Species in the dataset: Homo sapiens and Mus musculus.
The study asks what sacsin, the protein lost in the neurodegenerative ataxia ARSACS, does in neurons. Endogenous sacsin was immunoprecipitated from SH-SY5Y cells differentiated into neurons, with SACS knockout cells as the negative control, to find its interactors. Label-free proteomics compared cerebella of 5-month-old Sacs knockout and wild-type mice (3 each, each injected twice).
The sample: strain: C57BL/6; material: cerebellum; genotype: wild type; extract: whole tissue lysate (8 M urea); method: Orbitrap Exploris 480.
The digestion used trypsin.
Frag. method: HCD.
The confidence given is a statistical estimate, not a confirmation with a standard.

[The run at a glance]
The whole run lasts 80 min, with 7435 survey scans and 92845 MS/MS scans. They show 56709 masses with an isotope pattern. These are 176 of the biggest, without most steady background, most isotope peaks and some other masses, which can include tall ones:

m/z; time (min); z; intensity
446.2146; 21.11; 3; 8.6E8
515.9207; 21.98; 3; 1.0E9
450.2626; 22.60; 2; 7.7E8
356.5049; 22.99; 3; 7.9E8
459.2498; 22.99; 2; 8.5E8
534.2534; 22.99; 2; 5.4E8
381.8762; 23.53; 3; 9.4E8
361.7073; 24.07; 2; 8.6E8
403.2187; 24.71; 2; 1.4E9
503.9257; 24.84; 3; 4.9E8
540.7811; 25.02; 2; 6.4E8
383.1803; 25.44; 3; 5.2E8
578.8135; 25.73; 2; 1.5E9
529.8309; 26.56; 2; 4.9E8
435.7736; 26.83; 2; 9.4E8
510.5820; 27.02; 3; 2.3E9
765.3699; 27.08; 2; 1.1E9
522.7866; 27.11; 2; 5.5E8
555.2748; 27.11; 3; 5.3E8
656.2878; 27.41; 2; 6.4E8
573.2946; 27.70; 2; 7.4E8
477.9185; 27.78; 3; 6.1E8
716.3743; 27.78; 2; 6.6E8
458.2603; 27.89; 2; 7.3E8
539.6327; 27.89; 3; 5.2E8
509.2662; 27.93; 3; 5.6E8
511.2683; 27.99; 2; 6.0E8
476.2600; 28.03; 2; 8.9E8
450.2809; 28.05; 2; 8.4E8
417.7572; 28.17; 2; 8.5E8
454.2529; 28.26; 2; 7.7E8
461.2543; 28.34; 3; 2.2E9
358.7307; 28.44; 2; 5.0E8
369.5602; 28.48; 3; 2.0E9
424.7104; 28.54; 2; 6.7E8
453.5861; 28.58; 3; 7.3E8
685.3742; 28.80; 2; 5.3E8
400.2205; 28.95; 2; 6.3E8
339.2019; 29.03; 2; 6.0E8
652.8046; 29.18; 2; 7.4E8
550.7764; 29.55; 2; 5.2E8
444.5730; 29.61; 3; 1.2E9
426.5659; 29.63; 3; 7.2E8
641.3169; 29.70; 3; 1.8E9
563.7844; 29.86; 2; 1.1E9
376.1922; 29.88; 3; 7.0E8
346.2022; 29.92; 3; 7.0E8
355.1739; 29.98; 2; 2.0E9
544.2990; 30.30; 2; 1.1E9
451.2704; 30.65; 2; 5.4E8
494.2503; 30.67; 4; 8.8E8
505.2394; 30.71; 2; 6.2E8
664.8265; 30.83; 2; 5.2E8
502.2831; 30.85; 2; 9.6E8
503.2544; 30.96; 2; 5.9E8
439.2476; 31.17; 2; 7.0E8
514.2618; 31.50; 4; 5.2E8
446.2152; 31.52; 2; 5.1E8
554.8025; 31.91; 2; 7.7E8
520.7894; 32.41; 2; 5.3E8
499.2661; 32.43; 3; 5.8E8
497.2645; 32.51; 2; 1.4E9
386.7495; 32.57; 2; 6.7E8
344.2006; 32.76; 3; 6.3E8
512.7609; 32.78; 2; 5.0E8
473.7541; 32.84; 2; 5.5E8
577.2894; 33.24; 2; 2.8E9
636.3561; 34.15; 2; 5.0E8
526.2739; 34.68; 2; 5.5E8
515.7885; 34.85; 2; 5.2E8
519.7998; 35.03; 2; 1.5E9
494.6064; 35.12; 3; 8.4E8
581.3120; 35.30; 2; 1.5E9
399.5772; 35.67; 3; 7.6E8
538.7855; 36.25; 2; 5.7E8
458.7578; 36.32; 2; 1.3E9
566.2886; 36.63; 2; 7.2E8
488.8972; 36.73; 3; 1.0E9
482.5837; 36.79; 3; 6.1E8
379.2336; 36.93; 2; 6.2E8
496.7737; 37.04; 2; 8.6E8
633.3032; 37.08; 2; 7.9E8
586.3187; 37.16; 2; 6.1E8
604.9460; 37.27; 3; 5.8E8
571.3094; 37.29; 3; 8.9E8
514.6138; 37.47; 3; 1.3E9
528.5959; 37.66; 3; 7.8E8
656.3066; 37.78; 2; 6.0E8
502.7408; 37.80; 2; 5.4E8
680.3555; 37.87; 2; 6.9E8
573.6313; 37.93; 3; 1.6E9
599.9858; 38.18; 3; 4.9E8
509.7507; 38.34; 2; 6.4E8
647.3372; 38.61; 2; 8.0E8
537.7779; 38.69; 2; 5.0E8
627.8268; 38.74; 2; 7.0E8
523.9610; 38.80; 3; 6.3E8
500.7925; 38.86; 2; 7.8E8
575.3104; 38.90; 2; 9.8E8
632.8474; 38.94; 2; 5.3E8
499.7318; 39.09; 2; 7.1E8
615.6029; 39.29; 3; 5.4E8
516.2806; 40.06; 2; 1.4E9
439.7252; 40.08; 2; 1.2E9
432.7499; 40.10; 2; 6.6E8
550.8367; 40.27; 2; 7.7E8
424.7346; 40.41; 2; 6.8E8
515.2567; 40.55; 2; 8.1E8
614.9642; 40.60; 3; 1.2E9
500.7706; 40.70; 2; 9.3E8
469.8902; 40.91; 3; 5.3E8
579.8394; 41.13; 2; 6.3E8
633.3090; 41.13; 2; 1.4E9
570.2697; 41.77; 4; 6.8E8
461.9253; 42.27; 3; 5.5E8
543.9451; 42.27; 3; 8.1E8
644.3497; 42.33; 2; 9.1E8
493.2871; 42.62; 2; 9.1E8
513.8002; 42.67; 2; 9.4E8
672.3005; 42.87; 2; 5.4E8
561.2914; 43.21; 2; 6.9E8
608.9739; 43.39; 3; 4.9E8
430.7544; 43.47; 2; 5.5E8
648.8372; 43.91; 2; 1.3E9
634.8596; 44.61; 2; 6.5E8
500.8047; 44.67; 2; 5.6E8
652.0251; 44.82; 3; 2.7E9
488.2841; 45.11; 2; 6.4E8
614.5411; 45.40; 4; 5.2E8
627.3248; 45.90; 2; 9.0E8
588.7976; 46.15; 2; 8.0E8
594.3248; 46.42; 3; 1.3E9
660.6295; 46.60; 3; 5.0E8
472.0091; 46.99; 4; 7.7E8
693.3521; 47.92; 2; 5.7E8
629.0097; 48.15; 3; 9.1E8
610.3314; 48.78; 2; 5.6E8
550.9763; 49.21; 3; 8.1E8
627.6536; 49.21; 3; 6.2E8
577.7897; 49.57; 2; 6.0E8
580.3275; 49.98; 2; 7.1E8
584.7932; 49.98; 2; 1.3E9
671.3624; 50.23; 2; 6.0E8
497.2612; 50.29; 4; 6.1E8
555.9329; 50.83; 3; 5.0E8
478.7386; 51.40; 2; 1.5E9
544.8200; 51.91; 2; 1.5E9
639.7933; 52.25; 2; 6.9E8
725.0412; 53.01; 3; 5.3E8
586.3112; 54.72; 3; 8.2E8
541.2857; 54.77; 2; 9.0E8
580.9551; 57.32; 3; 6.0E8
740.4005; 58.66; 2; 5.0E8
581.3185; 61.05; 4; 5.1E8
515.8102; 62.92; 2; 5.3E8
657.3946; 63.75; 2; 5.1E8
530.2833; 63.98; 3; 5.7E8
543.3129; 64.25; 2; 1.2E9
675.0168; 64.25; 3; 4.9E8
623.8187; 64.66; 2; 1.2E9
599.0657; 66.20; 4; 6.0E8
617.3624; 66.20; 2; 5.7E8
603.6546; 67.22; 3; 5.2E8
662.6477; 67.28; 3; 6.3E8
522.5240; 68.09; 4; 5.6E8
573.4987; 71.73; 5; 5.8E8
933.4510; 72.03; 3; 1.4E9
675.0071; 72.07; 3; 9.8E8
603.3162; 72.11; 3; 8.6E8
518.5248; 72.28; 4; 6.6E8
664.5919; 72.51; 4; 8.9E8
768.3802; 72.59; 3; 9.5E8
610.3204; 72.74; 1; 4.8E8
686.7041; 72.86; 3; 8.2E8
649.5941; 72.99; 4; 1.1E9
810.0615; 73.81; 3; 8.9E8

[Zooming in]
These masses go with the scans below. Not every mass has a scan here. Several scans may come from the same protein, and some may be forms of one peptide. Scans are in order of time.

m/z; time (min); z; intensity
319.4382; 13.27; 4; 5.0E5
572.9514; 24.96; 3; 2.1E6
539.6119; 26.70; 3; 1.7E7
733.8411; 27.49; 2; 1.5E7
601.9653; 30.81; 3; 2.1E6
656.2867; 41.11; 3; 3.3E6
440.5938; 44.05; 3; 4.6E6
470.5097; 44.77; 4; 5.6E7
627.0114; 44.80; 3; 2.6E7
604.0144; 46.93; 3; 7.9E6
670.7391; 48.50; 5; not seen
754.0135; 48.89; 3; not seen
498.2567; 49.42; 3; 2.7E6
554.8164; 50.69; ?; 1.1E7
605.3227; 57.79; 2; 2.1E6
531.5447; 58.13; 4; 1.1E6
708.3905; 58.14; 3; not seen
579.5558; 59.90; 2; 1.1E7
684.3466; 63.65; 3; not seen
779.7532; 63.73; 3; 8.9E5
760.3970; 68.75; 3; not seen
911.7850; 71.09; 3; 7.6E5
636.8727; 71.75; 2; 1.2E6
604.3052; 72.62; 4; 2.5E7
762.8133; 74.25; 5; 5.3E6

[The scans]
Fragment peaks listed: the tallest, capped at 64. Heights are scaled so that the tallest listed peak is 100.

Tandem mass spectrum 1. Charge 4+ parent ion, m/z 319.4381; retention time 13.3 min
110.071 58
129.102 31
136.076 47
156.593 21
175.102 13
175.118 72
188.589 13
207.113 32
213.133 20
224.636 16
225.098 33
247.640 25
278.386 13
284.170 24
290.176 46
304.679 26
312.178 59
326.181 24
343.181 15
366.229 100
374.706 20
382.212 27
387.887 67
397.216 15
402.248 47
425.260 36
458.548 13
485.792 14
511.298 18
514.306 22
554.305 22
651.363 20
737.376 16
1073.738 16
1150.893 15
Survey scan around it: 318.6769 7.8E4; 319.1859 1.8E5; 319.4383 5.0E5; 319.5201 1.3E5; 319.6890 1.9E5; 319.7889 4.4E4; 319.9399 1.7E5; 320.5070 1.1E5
Peak annotations:
175.118 → y1
312.178 → y2
156.593 → y2(2+)
425.260 → y3
213.133 → y3(2+)
554.305 → y4
651.363 → y5
326.181 → y5(2+)
374.706 → y6(2+)
387.887 → y9(3+)
284.170 → b7(3+)
511.298 → internal KREP
110.071 → imm(H)
Leading candidate: IKREPPEIHR
P(correct): 99%

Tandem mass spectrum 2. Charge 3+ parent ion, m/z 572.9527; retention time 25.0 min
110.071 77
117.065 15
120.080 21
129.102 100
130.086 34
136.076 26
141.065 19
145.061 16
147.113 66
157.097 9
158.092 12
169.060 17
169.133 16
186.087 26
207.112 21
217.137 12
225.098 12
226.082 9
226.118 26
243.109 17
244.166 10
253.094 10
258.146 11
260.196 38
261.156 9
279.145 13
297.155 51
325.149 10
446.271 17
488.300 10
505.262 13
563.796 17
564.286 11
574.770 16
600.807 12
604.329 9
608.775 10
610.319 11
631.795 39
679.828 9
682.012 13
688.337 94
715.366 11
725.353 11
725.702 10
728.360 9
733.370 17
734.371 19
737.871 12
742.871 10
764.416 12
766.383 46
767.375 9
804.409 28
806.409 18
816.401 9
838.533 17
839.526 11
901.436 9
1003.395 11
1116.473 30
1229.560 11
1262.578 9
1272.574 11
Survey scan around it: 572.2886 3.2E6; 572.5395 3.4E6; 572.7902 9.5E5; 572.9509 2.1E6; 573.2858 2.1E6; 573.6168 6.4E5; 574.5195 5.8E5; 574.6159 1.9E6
Peak annotations:
147.113 → y1
260.196 → y2
574.770 → y9(2+)
1262.578 → y10
631.795 → y10(2+)
688.337 → y11(2+)
737.871 → y12(2+)
766.383 → y13(2+)
186.087 → b2
243.109 → b3
129.102 → y1-H2O
130.086 → y1-NH3
679.828 → y11-NH3(2+)
169.060 → b2-NH3
225.098 → b3-H2O
226.082 → b3-NH3
325.149 → b4-NH3
158.092 → a2
Leading candidate: ANGVLNTEDREEEIK
P(correct): 99%

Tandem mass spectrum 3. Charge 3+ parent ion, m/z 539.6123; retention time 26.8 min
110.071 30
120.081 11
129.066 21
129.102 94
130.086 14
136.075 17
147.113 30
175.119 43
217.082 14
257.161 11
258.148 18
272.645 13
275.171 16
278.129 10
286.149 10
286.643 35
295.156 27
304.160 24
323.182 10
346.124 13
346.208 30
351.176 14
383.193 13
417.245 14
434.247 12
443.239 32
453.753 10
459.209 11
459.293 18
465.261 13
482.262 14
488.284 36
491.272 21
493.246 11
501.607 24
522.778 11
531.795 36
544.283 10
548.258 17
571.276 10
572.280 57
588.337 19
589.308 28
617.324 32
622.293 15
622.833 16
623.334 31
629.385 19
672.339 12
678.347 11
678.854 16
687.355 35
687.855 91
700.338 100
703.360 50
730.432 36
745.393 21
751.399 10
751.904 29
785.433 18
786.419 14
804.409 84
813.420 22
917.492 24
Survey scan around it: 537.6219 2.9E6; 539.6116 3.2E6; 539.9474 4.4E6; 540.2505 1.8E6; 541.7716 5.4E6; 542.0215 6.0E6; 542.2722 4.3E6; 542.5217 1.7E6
Peak annotations:
147.113 → y1
275.171 → y2
346.208 → y3
459.293 → y4
588.337 → y5
703.360 → y6
804.409 → y7
917.492 → y8
443.239 → b4
572.280 → b5
286.643 → b5(2+)
700.338 → b6
813.420 → b7
129.102 → y1-H2O
130.086 → y1-NH3
257.161 → y2-H2O
278.129 → b5-NH3(2+)
544.283 → a5
672.339 → a6
346.124 → internal TDE
459.209 → internal LTDE
Leading candidate: TRANEQLTDELAQK
P(correct): 99%

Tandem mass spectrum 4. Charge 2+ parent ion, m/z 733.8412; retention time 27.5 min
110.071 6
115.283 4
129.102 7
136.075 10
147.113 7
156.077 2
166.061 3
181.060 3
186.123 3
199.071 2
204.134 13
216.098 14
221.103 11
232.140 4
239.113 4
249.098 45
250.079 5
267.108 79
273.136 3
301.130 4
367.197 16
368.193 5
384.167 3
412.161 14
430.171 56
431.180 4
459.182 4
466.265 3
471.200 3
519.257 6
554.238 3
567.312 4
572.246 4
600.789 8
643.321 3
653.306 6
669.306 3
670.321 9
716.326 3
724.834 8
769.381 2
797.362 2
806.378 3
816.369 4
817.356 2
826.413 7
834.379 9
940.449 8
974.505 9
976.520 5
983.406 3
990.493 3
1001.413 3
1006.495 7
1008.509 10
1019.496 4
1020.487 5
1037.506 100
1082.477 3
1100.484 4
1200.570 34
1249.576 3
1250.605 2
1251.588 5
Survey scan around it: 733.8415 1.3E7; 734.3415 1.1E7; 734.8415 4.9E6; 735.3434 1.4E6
Peak annotations:
147.113 → y1
204.134 → y2
367.197 → y3
466.265 → y4
567.312 → y5
670.321 → y6
826.413 → y8
940.449 → y9
1037.506 → y10
519.257 → y10(2+)
1200.570 → y11
600.789 → y11(2+)
267.108 → b2
430.171 → b3
797.362 → b7
1001.413 → b9
1100.484 → b10
129.102 → y1-H2O
186.123 → y2-H2O
1019.496 → y10-H2O
1020.487 → y10-NH3
249.098 → b2-H2O
412.161 → b3-H2O
983.406 → b9-H2O
1082.477 → b10-H2O
239.113 → a2
724.834 → parent-H2O(2+)
273.136 → internal HY-CO
301.130 → internal HY
368.193 → internal PNGV
471.200 → internal PNGVC
572.246 → internal PNGVCT
110.071 → imm(H)
136.075 → imm(Y)
Leading candidate: EHYPNGVCTVYGK
P(correct): 99%

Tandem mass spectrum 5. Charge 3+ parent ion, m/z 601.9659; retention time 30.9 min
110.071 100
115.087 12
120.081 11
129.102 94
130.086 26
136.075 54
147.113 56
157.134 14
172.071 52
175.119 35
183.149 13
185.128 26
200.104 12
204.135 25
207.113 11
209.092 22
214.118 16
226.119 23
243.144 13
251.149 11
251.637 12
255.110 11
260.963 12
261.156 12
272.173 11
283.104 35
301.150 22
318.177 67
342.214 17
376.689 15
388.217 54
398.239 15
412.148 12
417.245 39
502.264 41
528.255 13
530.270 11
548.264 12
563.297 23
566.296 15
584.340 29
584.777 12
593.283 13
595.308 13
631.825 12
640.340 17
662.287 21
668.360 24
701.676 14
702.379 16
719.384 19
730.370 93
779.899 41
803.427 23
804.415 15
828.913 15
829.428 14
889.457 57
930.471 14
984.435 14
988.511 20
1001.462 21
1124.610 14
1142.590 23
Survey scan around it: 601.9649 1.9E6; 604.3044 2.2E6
Peak annotations:
147.113 → y1
204.135 → y2
388.217 → y4
502.264 → y5
251.637 → y5(2+)
702.379 → y7
803.427 → y8
1142.590 → y11
640.340 → y12(2+)
283.104 → b3
412.148 → b4
662.287 → b6
1001.462 → b9
129.102 → y1-H2O
130.086 → y1-NH3
1124.610 → y11-H2O
563.297 → y11-NH3(2+)
631.825 → y12-NH3(2+)
984.435 → b9-NH3
593.283 → b11-H2O(2+)
255.110 → a3
110.071 → imm(H)
Leading candidate: D[Dehydrated]GQELHPLETTVNPSGK
P(correct): 70%
Not ruled out: DGQE[Dehydrated]LHPLETTVNPSGK (prob. 20%); none of these (prob. 10%)
Localization is not certain.

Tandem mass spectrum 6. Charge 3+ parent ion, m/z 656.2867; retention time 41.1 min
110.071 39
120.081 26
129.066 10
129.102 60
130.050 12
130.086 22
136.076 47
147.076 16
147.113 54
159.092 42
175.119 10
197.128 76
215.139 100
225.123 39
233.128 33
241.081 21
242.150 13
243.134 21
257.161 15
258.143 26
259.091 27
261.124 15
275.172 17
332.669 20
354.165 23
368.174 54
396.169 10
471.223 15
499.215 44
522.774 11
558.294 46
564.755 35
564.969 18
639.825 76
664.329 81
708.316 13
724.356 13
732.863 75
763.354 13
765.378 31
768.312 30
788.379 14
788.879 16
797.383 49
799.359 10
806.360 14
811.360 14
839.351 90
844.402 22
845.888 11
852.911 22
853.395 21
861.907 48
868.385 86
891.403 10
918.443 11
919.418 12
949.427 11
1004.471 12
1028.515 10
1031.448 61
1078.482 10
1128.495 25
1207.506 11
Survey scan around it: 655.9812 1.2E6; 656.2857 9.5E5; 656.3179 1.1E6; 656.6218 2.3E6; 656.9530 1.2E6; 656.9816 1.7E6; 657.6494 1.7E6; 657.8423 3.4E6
Peak annotations:
147.113 → y1
664.329 → y5
332.669 → y5(2+)
765.378 → y6
868.385 → y7
1031.448 → y8
1128.495 → y9
564.755 → y9(2+)
368.174 → b3
499.215 → b4
768.312 → b7
839.351 → b8
129.102 → y1-H2O
130.086 → y1-NH3
147.076 → y2-NH3(2+)
471.223 → a4
811.360 → a8
110.071 → imm(H)
136.076 → imm(Y)
Leading candidate: MVHMPGDAPYCTPEQYK
P(correct): 85%
Not ruled out: MVHMPGDAPYCTPEYQK (prob. 10%)
The order of two neighbouring residues is in doubt.

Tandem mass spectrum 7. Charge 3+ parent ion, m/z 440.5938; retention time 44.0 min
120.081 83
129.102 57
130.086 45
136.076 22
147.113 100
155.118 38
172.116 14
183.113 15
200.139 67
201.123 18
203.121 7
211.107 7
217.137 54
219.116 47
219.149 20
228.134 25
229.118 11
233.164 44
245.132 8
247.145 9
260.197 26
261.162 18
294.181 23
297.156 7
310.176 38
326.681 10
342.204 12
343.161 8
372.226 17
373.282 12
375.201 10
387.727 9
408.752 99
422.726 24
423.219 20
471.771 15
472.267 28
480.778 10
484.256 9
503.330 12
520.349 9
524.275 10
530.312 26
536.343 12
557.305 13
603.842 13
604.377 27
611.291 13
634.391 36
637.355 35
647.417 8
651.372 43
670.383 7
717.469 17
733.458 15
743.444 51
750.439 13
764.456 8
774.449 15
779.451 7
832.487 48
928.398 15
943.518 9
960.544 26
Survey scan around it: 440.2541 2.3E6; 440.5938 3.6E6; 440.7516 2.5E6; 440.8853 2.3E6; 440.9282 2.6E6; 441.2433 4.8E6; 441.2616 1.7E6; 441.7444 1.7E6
Peak annotations:
147.113 → y1
503.330 → y4
604.377 → y5
717.469 → y6
832.487 → y7
960.544 → y8
480.778 → y8(2+)
530.312 → y9(2+)
603.842 → y10(2+)
261.162 → b2
129.102 → y1-H2O
130.086 → y1-NH3
294.181 → y5-NH3(2+)
943.518 → y8-NH3
471.771 → y8-H2O(2+)
472.267 → y8-NH3(2+)
233.164 → a2
343.161 → internal VQD
375.201 → internal FVQ
120.081 → imm(F)
Leading candidate: LFVQDLTTRVK
P(correct): 99%
Probably mixed in: M[Oxidation]VNFLLK, 2+, precursor 440.75. Ions: y2 260.197, y3 373.282, y4 520.349, y5 634.391, y6 733.458

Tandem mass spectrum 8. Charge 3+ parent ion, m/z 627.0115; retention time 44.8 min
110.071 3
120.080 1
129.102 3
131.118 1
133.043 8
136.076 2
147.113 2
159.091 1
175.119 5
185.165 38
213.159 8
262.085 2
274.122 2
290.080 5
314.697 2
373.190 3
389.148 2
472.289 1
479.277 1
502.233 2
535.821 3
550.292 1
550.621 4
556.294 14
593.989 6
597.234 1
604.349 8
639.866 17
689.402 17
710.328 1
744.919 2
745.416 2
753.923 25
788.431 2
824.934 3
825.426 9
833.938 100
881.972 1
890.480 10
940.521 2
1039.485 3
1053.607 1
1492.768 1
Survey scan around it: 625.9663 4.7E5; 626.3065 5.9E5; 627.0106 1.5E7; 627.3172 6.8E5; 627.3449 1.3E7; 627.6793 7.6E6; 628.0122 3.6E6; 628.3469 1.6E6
Peak annotations:
175.119 → y1
472.289 → y4
314.697 → y5(2+)
479.277 → y8(2+)
535.821 → y9(2+)
604.349 → y10(2+)
639.866 → y11(2+)
689.402 → y12(2+)
753.923 → y13(2+)
833.938 → y14(2+)
556.294 → y14(3+)
890.480 → y15(2+)
593.989 → y15(3+)
213.159 → b2
373.190 → b3
502.233 → b4
940.521 → y8-NH3
1053.607 → y9-NH3
744.919 → y13-H2O(2+)
745.416 → y13-NH3(2+)
824.934 → y14-H2O(2+)
825.426 → y14-NH3(2+)
881.972 → y15-NH3(2+)
185.165 → a2
262.085 → internal C[Carbamidomethyl]E-CO
274.122 → internal IC[Carbamidomethyl]
290.080 → internal C[Carbamidomethyl]E
389.148 → internal C[Carbamidomethyl]EV
110.071 → imm(H)
133.043 → imm(C(cam))
Leading candidate: VIC[Carbamidomethyl]EVAHITLDRSPLR
P(correct): 99%

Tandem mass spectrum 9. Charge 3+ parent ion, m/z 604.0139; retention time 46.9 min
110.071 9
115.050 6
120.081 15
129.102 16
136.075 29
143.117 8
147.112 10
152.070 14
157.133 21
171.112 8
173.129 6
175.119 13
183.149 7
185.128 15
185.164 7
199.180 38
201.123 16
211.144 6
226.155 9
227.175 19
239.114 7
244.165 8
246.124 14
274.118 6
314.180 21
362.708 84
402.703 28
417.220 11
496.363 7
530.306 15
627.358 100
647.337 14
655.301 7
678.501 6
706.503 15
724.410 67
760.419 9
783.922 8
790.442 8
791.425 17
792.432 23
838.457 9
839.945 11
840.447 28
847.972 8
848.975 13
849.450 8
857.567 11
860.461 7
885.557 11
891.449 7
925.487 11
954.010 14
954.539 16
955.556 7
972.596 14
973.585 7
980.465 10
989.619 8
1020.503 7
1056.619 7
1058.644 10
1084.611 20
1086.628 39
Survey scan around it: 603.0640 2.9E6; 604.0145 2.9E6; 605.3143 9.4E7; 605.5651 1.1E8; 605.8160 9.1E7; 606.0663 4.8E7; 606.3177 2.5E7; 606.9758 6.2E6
Peak annotations:
147.112 → y1
244.165 → y2
171.112 → y3(2+)
792.432 → y14(2+)
848.975 → y15(2+)
227.175 → b2
840.447 → b7
129.102 → y1-H2O
226.155 → y2-H2O
199.180 → a2
Leading candidate: ILEQERAIM[Oxidation]LGAKPPK
P(correct): 75%
Not ruled out: none of these (prob. 25%)

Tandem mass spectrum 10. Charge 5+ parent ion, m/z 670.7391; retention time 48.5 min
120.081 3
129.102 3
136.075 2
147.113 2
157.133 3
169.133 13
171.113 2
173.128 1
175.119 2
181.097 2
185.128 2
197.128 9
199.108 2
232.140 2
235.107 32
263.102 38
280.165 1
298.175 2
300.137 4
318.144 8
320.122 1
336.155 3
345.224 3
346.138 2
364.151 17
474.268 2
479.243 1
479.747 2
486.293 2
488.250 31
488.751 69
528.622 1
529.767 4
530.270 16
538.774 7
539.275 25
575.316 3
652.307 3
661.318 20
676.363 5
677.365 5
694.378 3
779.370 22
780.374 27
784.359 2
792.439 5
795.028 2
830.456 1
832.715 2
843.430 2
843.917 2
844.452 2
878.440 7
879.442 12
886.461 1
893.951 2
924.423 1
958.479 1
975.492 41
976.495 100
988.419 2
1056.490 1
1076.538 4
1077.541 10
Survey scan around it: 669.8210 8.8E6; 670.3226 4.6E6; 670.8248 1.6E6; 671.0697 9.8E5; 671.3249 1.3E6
Peak annotations:
175.119 → y1
844.452 → y7
530.270 → y14(3+)
843.430 → y15(2+)
893.951 → y16(2+)
924.423 → b8
661.318 → b12(2+)
173.128 → a2
136.075 → imm(Y)
Leading candidate: TVQHQDSQVNALEITPDRSMIAAAGYQHIR
P(correct): 60%
Not ruled out: none of these (prob. 40%)

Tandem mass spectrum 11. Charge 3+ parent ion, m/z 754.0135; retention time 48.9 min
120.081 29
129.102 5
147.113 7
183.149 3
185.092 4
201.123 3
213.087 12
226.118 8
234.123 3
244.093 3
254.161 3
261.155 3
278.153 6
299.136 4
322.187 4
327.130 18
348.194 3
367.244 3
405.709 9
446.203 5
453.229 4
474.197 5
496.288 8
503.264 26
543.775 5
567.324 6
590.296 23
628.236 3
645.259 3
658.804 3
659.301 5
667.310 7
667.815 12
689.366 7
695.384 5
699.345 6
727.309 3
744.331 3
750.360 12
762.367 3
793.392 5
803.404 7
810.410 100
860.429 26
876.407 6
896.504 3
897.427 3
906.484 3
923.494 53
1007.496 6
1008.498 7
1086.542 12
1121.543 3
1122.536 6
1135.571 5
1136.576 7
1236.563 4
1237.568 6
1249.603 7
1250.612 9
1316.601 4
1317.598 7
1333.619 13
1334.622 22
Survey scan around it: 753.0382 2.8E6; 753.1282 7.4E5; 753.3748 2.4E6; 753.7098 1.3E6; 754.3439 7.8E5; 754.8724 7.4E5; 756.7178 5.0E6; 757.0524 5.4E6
Peak annotations:
147.113 → y1
261.155 → y2
762.367 → y7
876.407 → y8
1086.542 → y10
543.775 → y10(2+)
322.187 → b3
453.229 → b4
750.360 → b7
897.427 → b8
129.102 → y1-H2O
120.081 → imm(F)
Leading candidate: AHIMPAEFSSCPLNSDEAVNK
P(correct): 90%

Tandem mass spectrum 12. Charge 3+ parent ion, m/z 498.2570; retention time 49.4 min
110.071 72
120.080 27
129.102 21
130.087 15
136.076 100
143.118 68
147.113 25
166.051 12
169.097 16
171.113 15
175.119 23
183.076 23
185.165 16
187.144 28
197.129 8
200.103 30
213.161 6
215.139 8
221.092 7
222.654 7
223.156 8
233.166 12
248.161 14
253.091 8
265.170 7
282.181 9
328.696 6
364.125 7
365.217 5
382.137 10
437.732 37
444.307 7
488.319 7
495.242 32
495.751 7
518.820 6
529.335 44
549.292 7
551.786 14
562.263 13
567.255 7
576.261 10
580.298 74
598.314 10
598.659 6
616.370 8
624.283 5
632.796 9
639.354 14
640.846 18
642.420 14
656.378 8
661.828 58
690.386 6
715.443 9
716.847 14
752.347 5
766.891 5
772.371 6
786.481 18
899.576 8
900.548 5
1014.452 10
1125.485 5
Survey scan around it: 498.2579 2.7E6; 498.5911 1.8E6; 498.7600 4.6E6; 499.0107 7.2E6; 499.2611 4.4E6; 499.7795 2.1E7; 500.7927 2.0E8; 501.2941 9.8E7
Peak annotations:
175.119 → y1
444.307 → y3
222.654 → y3(2+)
656.378 → y5
328.696 → y5(2+)
437.732 → y7(2+)
495.242 → y8(2+)
551.786 → y9(2+)
580.298 → y10(2+)
661.828 → y11(2+)
171.113 → b2
639.354 → y5-NH3
143.118 → a2
221.092 → internal YG
136.076 → imm(Y)
Leading candidate: GLYGIDSMPDLRR
P(correct): 99%

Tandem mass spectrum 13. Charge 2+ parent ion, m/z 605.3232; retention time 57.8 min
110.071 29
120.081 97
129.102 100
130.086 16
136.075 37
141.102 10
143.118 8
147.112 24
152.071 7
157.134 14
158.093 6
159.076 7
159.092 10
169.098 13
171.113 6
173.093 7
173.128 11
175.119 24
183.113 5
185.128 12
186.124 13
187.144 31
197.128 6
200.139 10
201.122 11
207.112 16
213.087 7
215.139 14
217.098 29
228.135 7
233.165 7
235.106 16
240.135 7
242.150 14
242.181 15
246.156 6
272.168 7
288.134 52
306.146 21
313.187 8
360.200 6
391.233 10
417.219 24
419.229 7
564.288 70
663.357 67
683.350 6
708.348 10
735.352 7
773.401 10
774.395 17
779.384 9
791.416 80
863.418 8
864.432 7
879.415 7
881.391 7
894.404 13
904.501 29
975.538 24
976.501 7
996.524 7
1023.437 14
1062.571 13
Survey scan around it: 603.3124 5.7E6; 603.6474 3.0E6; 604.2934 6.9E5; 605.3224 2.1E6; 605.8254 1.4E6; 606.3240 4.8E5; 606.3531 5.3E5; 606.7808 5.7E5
Peak annotations:
175.119 → y1
360.200 → y4
417.219 → y5
564.288 → y6
663.357 → y7
791.416 → y8
904.501 → y9
975.538 → y10
1062.571 → y11
235.106 → b2
306.146 → b3
419.229 → b4
158.093 → y1-NH3
774.395 → y8-NH3
217.098 → b2-H2O
288.134 → b3-H2O
207.112 → a2
391.233 → a4
157.134 → internal AL-CO
159.076 → internal SA
185.128 → internal AL
200.139 → internal QV-CO
228.135 → internal QV
242.150 → internal LQ
313.187 → internal ALQ
120.081 → imm(F)
Leading candidate: FSALQVFGGAGR
P(correct): 99%

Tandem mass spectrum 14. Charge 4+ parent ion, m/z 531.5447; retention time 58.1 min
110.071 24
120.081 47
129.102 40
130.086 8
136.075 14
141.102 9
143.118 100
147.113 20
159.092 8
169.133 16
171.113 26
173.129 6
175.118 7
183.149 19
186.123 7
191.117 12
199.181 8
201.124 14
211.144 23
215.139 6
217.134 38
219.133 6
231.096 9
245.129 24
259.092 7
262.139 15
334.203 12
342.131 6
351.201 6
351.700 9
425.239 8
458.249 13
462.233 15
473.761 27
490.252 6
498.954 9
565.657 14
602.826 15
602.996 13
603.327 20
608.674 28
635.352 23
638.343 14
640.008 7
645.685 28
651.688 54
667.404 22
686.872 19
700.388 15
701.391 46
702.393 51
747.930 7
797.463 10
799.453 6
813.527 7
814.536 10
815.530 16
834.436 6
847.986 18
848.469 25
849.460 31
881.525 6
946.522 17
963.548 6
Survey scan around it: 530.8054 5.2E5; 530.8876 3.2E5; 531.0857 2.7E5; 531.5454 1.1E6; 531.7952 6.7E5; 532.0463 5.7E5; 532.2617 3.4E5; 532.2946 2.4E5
Peak annotations:
147.113 → y1
667.404 → y5
334.203 → y5(2+)
881.525 → y7
747.930 → y12(2+)
498.954 → y12(3+)
797.463 → y13(2+)
847.986 → y14(2+)
565.657 → y14(3+)
608.674 → y15(3+)
651.688 → y16(3+)
171.113 → b2
129.102 → y1-H2O
130.086 → y1-NH3
143.118 → a2
110.071 → imm(H)
Leading candidate: GLEETVSRELQTLHNLRK
P(correct): 90%

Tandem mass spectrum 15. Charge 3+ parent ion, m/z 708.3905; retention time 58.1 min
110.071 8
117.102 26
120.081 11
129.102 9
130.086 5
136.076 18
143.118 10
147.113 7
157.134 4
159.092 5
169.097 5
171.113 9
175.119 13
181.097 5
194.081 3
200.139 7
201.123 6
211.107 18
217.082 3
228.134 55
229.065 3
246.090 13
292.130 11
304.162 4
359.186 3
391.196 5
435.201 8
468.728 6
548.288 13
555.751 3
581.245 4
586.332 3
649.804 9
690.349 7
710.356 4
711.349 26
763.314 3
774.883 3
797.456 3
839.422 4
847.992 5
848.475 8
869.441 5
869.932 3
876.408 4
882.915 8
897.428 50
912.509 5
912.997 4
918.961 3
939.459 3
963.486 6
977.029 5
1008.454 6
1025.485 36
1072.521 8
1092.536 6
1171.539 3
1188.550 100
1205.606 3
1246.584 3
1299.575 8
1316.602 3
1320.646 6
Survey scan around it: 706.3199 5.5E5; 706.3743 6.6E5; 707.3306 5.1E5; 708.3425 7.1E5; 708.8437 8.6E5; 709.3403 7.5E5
The same neutral mass as scan 14, in a different charge state and at about the same time. The peaks in common include scan 14's b2, y1, y13(2+) and y14(2+).
Peak annotations:
147.113 → y1
797.456 → y13(2+)
847.992 → y14(2+)
912.509 → y15(2+)
977.029 → y16(2+)
171.113 → b2
129.102 → y1-H2O
130.086 → y1-NH3
200.139 → y3-NH3(2+)
143.118 → a2
110.071 → imm(H)
Leading candidate: GLEETVSRELQTLHNLRK
P(correct): 90%
Probably mixed in: VQYQWYLMER, 2+, precursor 708.34. Ions: y1 175.119, b2 228.134, y2 304.162, b3 391.196, y3 435.201, y4 548.288, y5 711.349, y6 897.428, y7 1025.485, y8 1188.550, y9 1316.602

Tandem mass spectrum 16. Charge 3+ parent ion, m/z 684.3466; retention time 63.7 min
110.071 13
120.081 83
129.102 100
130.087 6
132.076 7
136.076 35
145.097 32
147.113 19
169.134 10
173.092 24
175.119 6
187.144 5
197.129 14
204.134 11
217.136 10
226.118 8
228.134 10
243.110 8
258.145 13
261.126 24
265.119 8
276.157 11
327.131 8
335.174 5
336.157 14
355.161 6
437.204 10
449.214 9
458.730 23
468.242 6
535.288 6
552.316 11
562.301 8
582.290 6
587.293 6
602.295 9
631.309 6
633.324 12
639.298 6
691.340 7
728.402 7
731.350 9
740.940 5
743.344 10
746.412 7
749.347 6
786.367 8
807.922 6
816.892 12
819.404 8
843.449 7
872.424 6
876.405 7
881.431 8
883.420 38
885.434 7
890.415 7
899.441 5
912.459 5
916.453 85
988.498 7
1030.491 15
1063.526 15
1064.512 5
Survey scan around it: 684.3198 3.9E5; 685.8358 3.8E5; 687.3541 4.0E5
Peak annotations:
147.113 → y1
204.134 → y2
335.174 → y3
449.214 → y4
562.301 → y5
691.340 → y6
819.404 → y7
916.453 → y8
458.730 → y8(2+)
1063.526 → y9
807.922 → y14(2+)
173.092 → b2
336.157 → b3
437.204 → b4
633.324 → b6
746.412 → b7
988.498 → b9
129.102 → y1-H2O
130.087 → y1-NH3
899.441 → y8-NH3
587.293 → y10-H2O(2+)
728.402 → b7-H2O
145.097 → a2
169.134 → internal PV-CO
197.129 → internal PV
226.118 → internal PQ
228.134 → internal LN
243.110 → internal NQ
265.119 → internal YT
355.161 → internal PQE
552.316 → internal PVLNQ
582.290 → internal PQELN
120.081 → imm(F)
136.076 → imm(Y)
Leading candidate: TAYTPVLNQFPQELNMGK
P(correct): 99%

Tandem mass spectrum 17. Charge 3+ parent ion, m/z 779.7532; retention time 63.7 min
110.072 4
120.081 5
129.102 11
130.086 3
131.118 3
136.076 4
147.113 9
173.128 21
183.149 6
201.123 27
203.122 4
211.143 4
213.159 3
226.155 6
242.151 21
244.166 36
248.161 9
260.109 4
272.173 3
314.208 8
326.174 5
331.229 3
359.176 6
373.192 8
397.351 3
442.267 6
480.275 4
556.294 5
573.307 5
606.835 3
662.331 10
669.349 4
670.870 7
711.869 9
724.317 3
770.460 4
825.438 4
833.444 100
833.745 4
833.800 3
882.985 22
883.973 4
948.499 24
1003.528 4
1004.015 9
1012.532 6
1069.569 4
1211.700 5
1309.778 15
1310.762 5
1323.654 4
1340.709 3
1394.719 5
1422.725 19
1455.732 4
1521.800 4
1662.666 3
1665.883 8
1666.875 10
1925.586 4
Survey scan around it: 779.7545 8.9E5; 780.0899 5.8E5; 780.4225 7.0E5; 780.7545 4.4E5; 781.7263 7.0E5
Peak annotations:
147.113 → y1
244.166 → y2
1340.709 → y12
1455.732 → y13
1665.883 → y15
833.444 → y15(2+)
882.985 → y16(2+)
948.499 → y17(2+)
1012.532 → y18(2+)
201.123 → b2
314.208 → b3
442.267 → b4
573.307 → b5
129.102 → y1-H2O
130.086 → y1-NH3
226.155 → y2-H2O
1003.528 → y18-H2O(2+)
1004.015 → y18-NH3(2+)
173.128 → a2
183.149 → internal PL-CO
211.143 → internal PL
242.151 → internal LQ
260.109 → internal QM
326.174 → internal PLD
359.176 → internal QMV
373.192 → internal LQM
1666.875 → y15+i
Leading candidate: SLLQMVPLDEGTSERPLQVPK
P(correct): 90%

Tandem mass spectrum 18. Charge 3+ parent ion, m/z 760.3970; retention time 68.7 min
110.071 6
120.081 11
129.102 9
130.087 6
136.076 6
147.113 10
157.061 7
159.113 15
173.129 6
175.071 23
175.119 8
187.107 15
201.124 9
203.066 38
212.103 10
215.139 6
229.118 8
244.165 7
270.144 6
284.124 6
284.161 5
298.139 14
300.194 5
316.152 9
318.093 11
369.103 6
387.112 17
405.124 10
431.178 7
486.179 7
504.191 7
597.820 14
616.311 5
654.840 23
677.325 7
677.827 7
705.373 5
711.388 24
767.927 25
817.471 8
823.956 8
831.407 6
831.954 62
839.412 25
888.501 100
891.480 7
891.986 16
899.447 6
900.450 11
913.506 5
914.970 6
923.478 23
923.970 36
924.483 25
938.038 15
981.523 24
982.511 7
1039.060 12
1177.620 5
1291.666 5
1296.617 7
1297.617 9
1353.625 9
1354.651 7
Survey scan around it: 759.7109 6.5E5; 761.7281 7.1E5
Peak annotations:
175.119 → y1
597.820 → y9(2+)
654.840 → y10(2+)
711.388 → y11(2+)
767.927 → y12(2+)
831.954 → y13(2+)
888.501 → y14(2+)
938.038 → y15(2+)
1039.060 → y17(2+)
203.066 → b2
318.093 → b3
405.124 → b4
504.191 → b5
1177.620 → y9-NH3
1291.666 → y10-NH3
387.112 → b4-H2O
486.179 → b5-H2O
175.071 → a2
159.113 → internal SV-CO
187.107 → internal SV
212.103 → internal NP
215.139 → internal TI
120.081 → imm(F)
136.076 → imm(Y)
Leading candidate: SDDSVIQLLNPNRQTIYFR
P(correct): 99%

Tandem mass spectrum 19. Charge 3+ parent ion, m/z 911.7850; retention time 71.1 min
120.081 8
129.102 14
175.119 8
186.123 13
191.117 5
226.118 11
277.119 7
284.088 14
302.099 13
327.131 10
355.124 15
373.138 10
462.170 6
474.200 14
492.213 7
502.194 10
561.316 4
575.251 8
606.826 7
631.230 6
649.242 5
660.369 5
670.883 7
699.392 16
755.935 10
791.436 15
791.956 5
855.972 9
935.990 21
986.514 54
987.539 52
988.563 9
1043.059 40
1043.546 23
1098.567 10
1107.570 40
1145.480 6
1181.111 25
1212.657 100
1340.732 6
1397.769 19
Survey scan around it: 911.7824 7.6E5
Peak annotations:
175.119 → y1
561.316 → y4
791.436 → y6
987.539 → y8
1212.657 → y10
606.826 → y10(2+)
1340.732 → y11
670.883 → y11(2+)
1397.769 → y12
699.392 → y12(2+)
755.935 → y13(2+)
855.972 → y15(2+)
935.990 → y16(2+)
986.514 → y17(2+)
1043.059 → y18(2+)
1107.570 → y19(2+)
1181.111 → y20(2+)
302.099 → b3
373.138 → b4
649.242 → b6
1098.567 → y9-NH3
284.088 → b3-H2O
355.124 → b4-H2O
502.194 → b5-H2O
631.230 → b6-H2O
186.123 → internal GK
226.118 → internal PQ
277.119 → internal FE
474.200 → internal C[Carbamidomethyl]EAI
120.081 → imm(F)
Leading candidate: EGDAFELTC[Carbamidomethyl]EAIGKPQPVMVTWVR
P(correct): 99%

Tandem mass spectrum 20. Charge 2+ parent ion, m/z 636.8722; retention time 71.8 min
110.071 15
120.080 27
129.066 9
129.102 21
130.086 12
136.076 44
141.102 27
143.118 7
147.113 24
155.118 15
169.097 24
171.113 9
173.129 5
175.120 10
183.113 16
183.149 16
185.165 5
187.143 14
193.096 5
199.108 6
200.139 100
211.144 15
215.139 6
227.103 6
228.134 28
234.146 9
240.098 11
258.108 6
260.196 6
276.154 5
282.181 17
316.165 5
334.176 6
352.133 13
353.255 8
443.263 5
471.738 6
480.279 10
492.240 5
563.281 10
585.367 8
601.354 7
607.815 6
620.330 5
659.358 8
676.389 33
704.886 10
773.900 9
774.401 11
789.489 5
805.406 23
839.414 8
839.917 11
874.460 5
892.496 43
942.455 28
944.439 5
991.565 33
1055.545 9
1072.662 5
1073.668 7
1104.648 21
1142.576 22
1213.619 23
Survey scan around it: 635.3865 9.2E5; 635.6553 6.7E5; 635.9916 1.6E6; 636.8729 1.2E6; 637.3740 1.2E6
Peak annotations:
147.113 → y1
234.146 → y2
480.279 → y4
789.489 → y7
892.496 → y8
991.565 → y9
1104.648 → y10
601.354 → y11(2+)
169.097 → b2
282.181 → b3
129.102 → y1-H2O
130.086 → y1-NH3
676.389 → b7-H2O
141.102 → a2
316.165 → internal FVS-H2O
334.176 → internal FVS
443.263 → internal PVFV
120.080 → imm(F)
Leading candidate: APLVCLPVFVSK
P(correct): 99%

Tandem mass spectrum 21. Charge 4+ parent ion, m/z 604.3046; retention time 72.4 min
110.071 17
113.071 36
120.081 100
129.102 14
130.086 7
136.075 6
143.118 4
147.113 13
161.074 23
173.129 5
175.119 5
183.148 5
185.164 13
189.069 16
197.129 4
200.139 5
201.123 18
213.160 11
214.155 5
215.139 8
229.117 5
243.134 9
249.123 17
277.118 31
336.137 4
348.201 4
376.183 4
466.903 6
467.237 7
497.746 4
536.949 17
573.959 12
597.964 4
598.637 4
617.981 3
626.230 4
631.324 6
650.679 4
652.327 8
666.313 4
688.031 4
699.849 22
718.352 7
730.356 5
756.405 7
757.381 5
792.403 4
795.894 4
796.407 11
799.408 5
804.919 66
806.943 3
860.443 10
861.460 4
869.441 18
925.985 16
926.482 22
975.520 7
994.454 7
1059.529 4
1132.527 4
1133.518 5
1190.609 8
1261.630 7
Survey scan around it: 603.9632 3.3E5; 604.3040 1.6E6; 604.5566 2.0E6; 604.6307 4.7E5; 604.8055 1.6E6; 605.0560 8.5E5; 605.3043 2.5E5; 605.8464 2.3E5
Peak annotations:
147.113 → y1
1190.609 → y10
1261.630 → y11
631.324 → y11(2+)
699.849 → y12(2+)
466.903 → y12(3+)
804.919 → y14(2+)
536.949 → y14(3+)
869.441 → y15(2+)
925.985 → y16(2+)
975.520 → y17(2+)
650.679 → y17(3+)
189.069 → b2
336.137 → b3
129.102 → y1-H2O
130.086 → y1-NH3
796.407 → y14-NH3(2+)
860.443 → y15-H2O(2+)
161.074 → a2
185.164 → internal VL-CO
197.129 → internal TL-H2O
201.123 → internal EV-CO
213.160 → internal VL
215.139 → internal TL
229.117 → internal EV
243.134 → internal LE
249.123 → internal FE-CO
277.118 → internal FE
348.201 → internal PLH
376.183 → internal FEV
110.071 → imm(H)
120.081 → imm(F)
467.237 → y12(3+)+i
926.482 → y16(2+)+i
Leading candidate: GMFEVLEPLHAMMERGPQTLK
P(correct): 99%

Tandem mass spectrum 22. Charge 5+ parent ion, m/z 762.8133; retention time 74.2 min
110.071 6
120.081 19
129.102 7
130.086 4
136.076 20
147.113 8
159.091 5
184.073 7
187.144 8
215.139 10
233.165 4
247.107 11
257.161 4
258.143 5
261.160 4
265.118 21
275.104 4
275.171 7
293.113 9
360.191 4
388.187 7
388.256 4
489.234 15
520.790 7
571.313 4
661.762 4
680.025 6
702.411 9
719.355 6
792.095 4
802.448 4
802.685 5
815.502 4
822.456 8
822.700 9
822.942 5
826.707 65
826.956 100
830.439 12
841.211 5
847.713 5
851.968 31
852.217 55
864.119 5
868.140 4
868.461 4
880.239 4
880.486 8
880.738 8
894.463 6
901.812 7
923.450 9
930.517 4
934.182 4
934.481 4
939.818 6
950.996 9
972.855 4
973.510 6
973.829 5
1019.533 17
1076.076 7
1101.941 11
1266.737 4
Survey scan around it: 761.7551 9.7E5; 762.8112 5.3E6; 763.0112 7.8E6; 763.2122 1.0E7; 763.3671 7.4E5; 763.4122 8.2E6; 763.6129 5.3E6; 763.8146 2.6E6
Peak annotations:
147.113 → y1
275.171 → y2
388.256 → y3
702.411 → y6
815.502 → y7
930.517 → y8
894.463 → y15(2+)
950.996 → y16(2+)
1019.533 → y17(2+)
680.025 → y17(3+)
1076.076 → y18(2+)
1101.941 → y28(3+)
293.113 → b2
830.439 → b14(2+)
129.102 → y1-H2O
130.086 → y1-NH3
257.161 → y2-H2O
258.143 → y2-NH3
275.104 → b2-H2O
388.187 → b3-H2O
489.234 → b4-H2O
265.118 → a2
110.071 → imm(H)
120.081 → imm(F)
136.076 → imm(Y)
Leading candidate: EYITPFIRPVMQALLHIIRETENDDLTNVIQK
P(correct): 90%

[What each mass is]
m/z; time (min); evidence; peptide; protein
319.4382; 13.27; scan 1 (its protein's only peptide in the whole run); IKREPPEIHR; Frmd5 (rests on one peptide)
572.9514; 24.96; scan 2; ANGVLNTEDREEEIK; Erc2
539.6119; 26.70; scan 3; TRANEQLTDELAQK; Kif5c
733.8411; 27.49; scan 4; EHYPNGVCTVYGK; Capza2
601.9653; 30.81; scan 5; D[Dehydrated]GQELHPLETTVNPSGK (site uncertain); Sirpa
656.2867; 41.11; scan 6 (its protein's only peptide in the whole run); MVHMPGDAPYCTPEQYK; Asic1 (rests on one peptide)
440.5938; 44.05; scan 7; LFVQDLTTRVK; Kif5c
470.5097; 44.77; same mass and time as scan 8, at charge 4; VIC[Carbamidomethyl]EVAHITLDRSPLR; Sirpa
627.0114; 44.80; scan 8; VIC[Carbamidomethyl]EVAHITLDRSPLR; Sirpa
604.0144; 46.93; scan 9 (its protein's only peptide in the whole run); ILEQERAIM[Oxidation]LGAKPPK (uncertain); FSAF1, if the peptide is right (rests on one peptide)
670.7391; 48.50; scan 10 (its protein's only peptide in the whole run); TVQHQDSQVNALEITPDRSMIAAAGYQHIR (uncertain); Mlst8, if the peptide is right (rests on one peptide)
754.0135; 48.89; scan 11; AHIMPAEFSSCPLNSDEAVNK; Ester hydrolase C11orf54 homolog (Q91V76)
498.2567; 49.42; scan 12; GLYGIDSMPDLRR; Unc13c (or a close relative)
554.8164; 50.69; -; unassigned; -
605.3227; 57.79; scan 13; FSALQVFGGAGR; Unc13c
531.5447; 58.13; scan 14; GLEETVSRELQTLHNLRK; Kif5c
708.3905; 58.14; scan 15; GLEETVSRELQTLHNLRK; Kif5c
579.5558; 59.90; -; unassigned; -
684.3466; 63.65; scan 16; TAYTPVLNQFPQELNMGK; Unc13c
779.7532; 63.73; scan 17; SLLQMVPLDEGTSERPLQVPK; Ocrl
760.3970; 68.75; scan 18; SDDSVIQLLNPNRQTIYFR; Cadm1
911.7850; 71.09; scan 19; EGDAFELTC[Carbamidomethyl]EAIGKPQPVMVTWVR; Cadm1
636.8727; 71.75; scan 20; APLVCLPVFVSK; Ester hydrolase C11orf54 homolog (Q91V76)
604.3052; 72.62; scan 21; GMFEVLEPLHAMMERGPQTLK; Mtor
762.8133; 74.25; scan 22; EYITPFIRPVMQALLHIIRETENDDLTNVIQK; Ipo7

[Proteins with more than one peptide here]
- Scans 3, 7, 14 and 15: 3 peptides of Kinesin heavy chain isoform 5C (Kif5c, P28738). These scans cover residues 508-521 and 785-813 of its 956 residues.
- Scans 5 and 8: 2 peptides of Tyrosine-protein phosphatase non-receptor type substrate 1 (Sirpa, P97797). These scans cover residues 188-204 and 227-242 of its 513 residues.
- Scans 11 and 20: 2 peptides of Ester hydrolase C11orf54 homolog (Q91V76). These scans cover residues 216-236 and 245-256 of its 315 residues.
- Scans 12, 13 and 16: 3 peptides of Protein unc-13 homolog C (Unc13c, Q8K0T7). These scans cover residues 1012-1036 and 1604-1621 of its 2210 residues. 1 of the peptides could also come from a close relative.
- Scans 18 and 19: 2 peptides of Cell adhesion molecule 1 (Cadm1, Q8R5M8). These scans cover residues 72-90 and 262-285 of its 456 residues.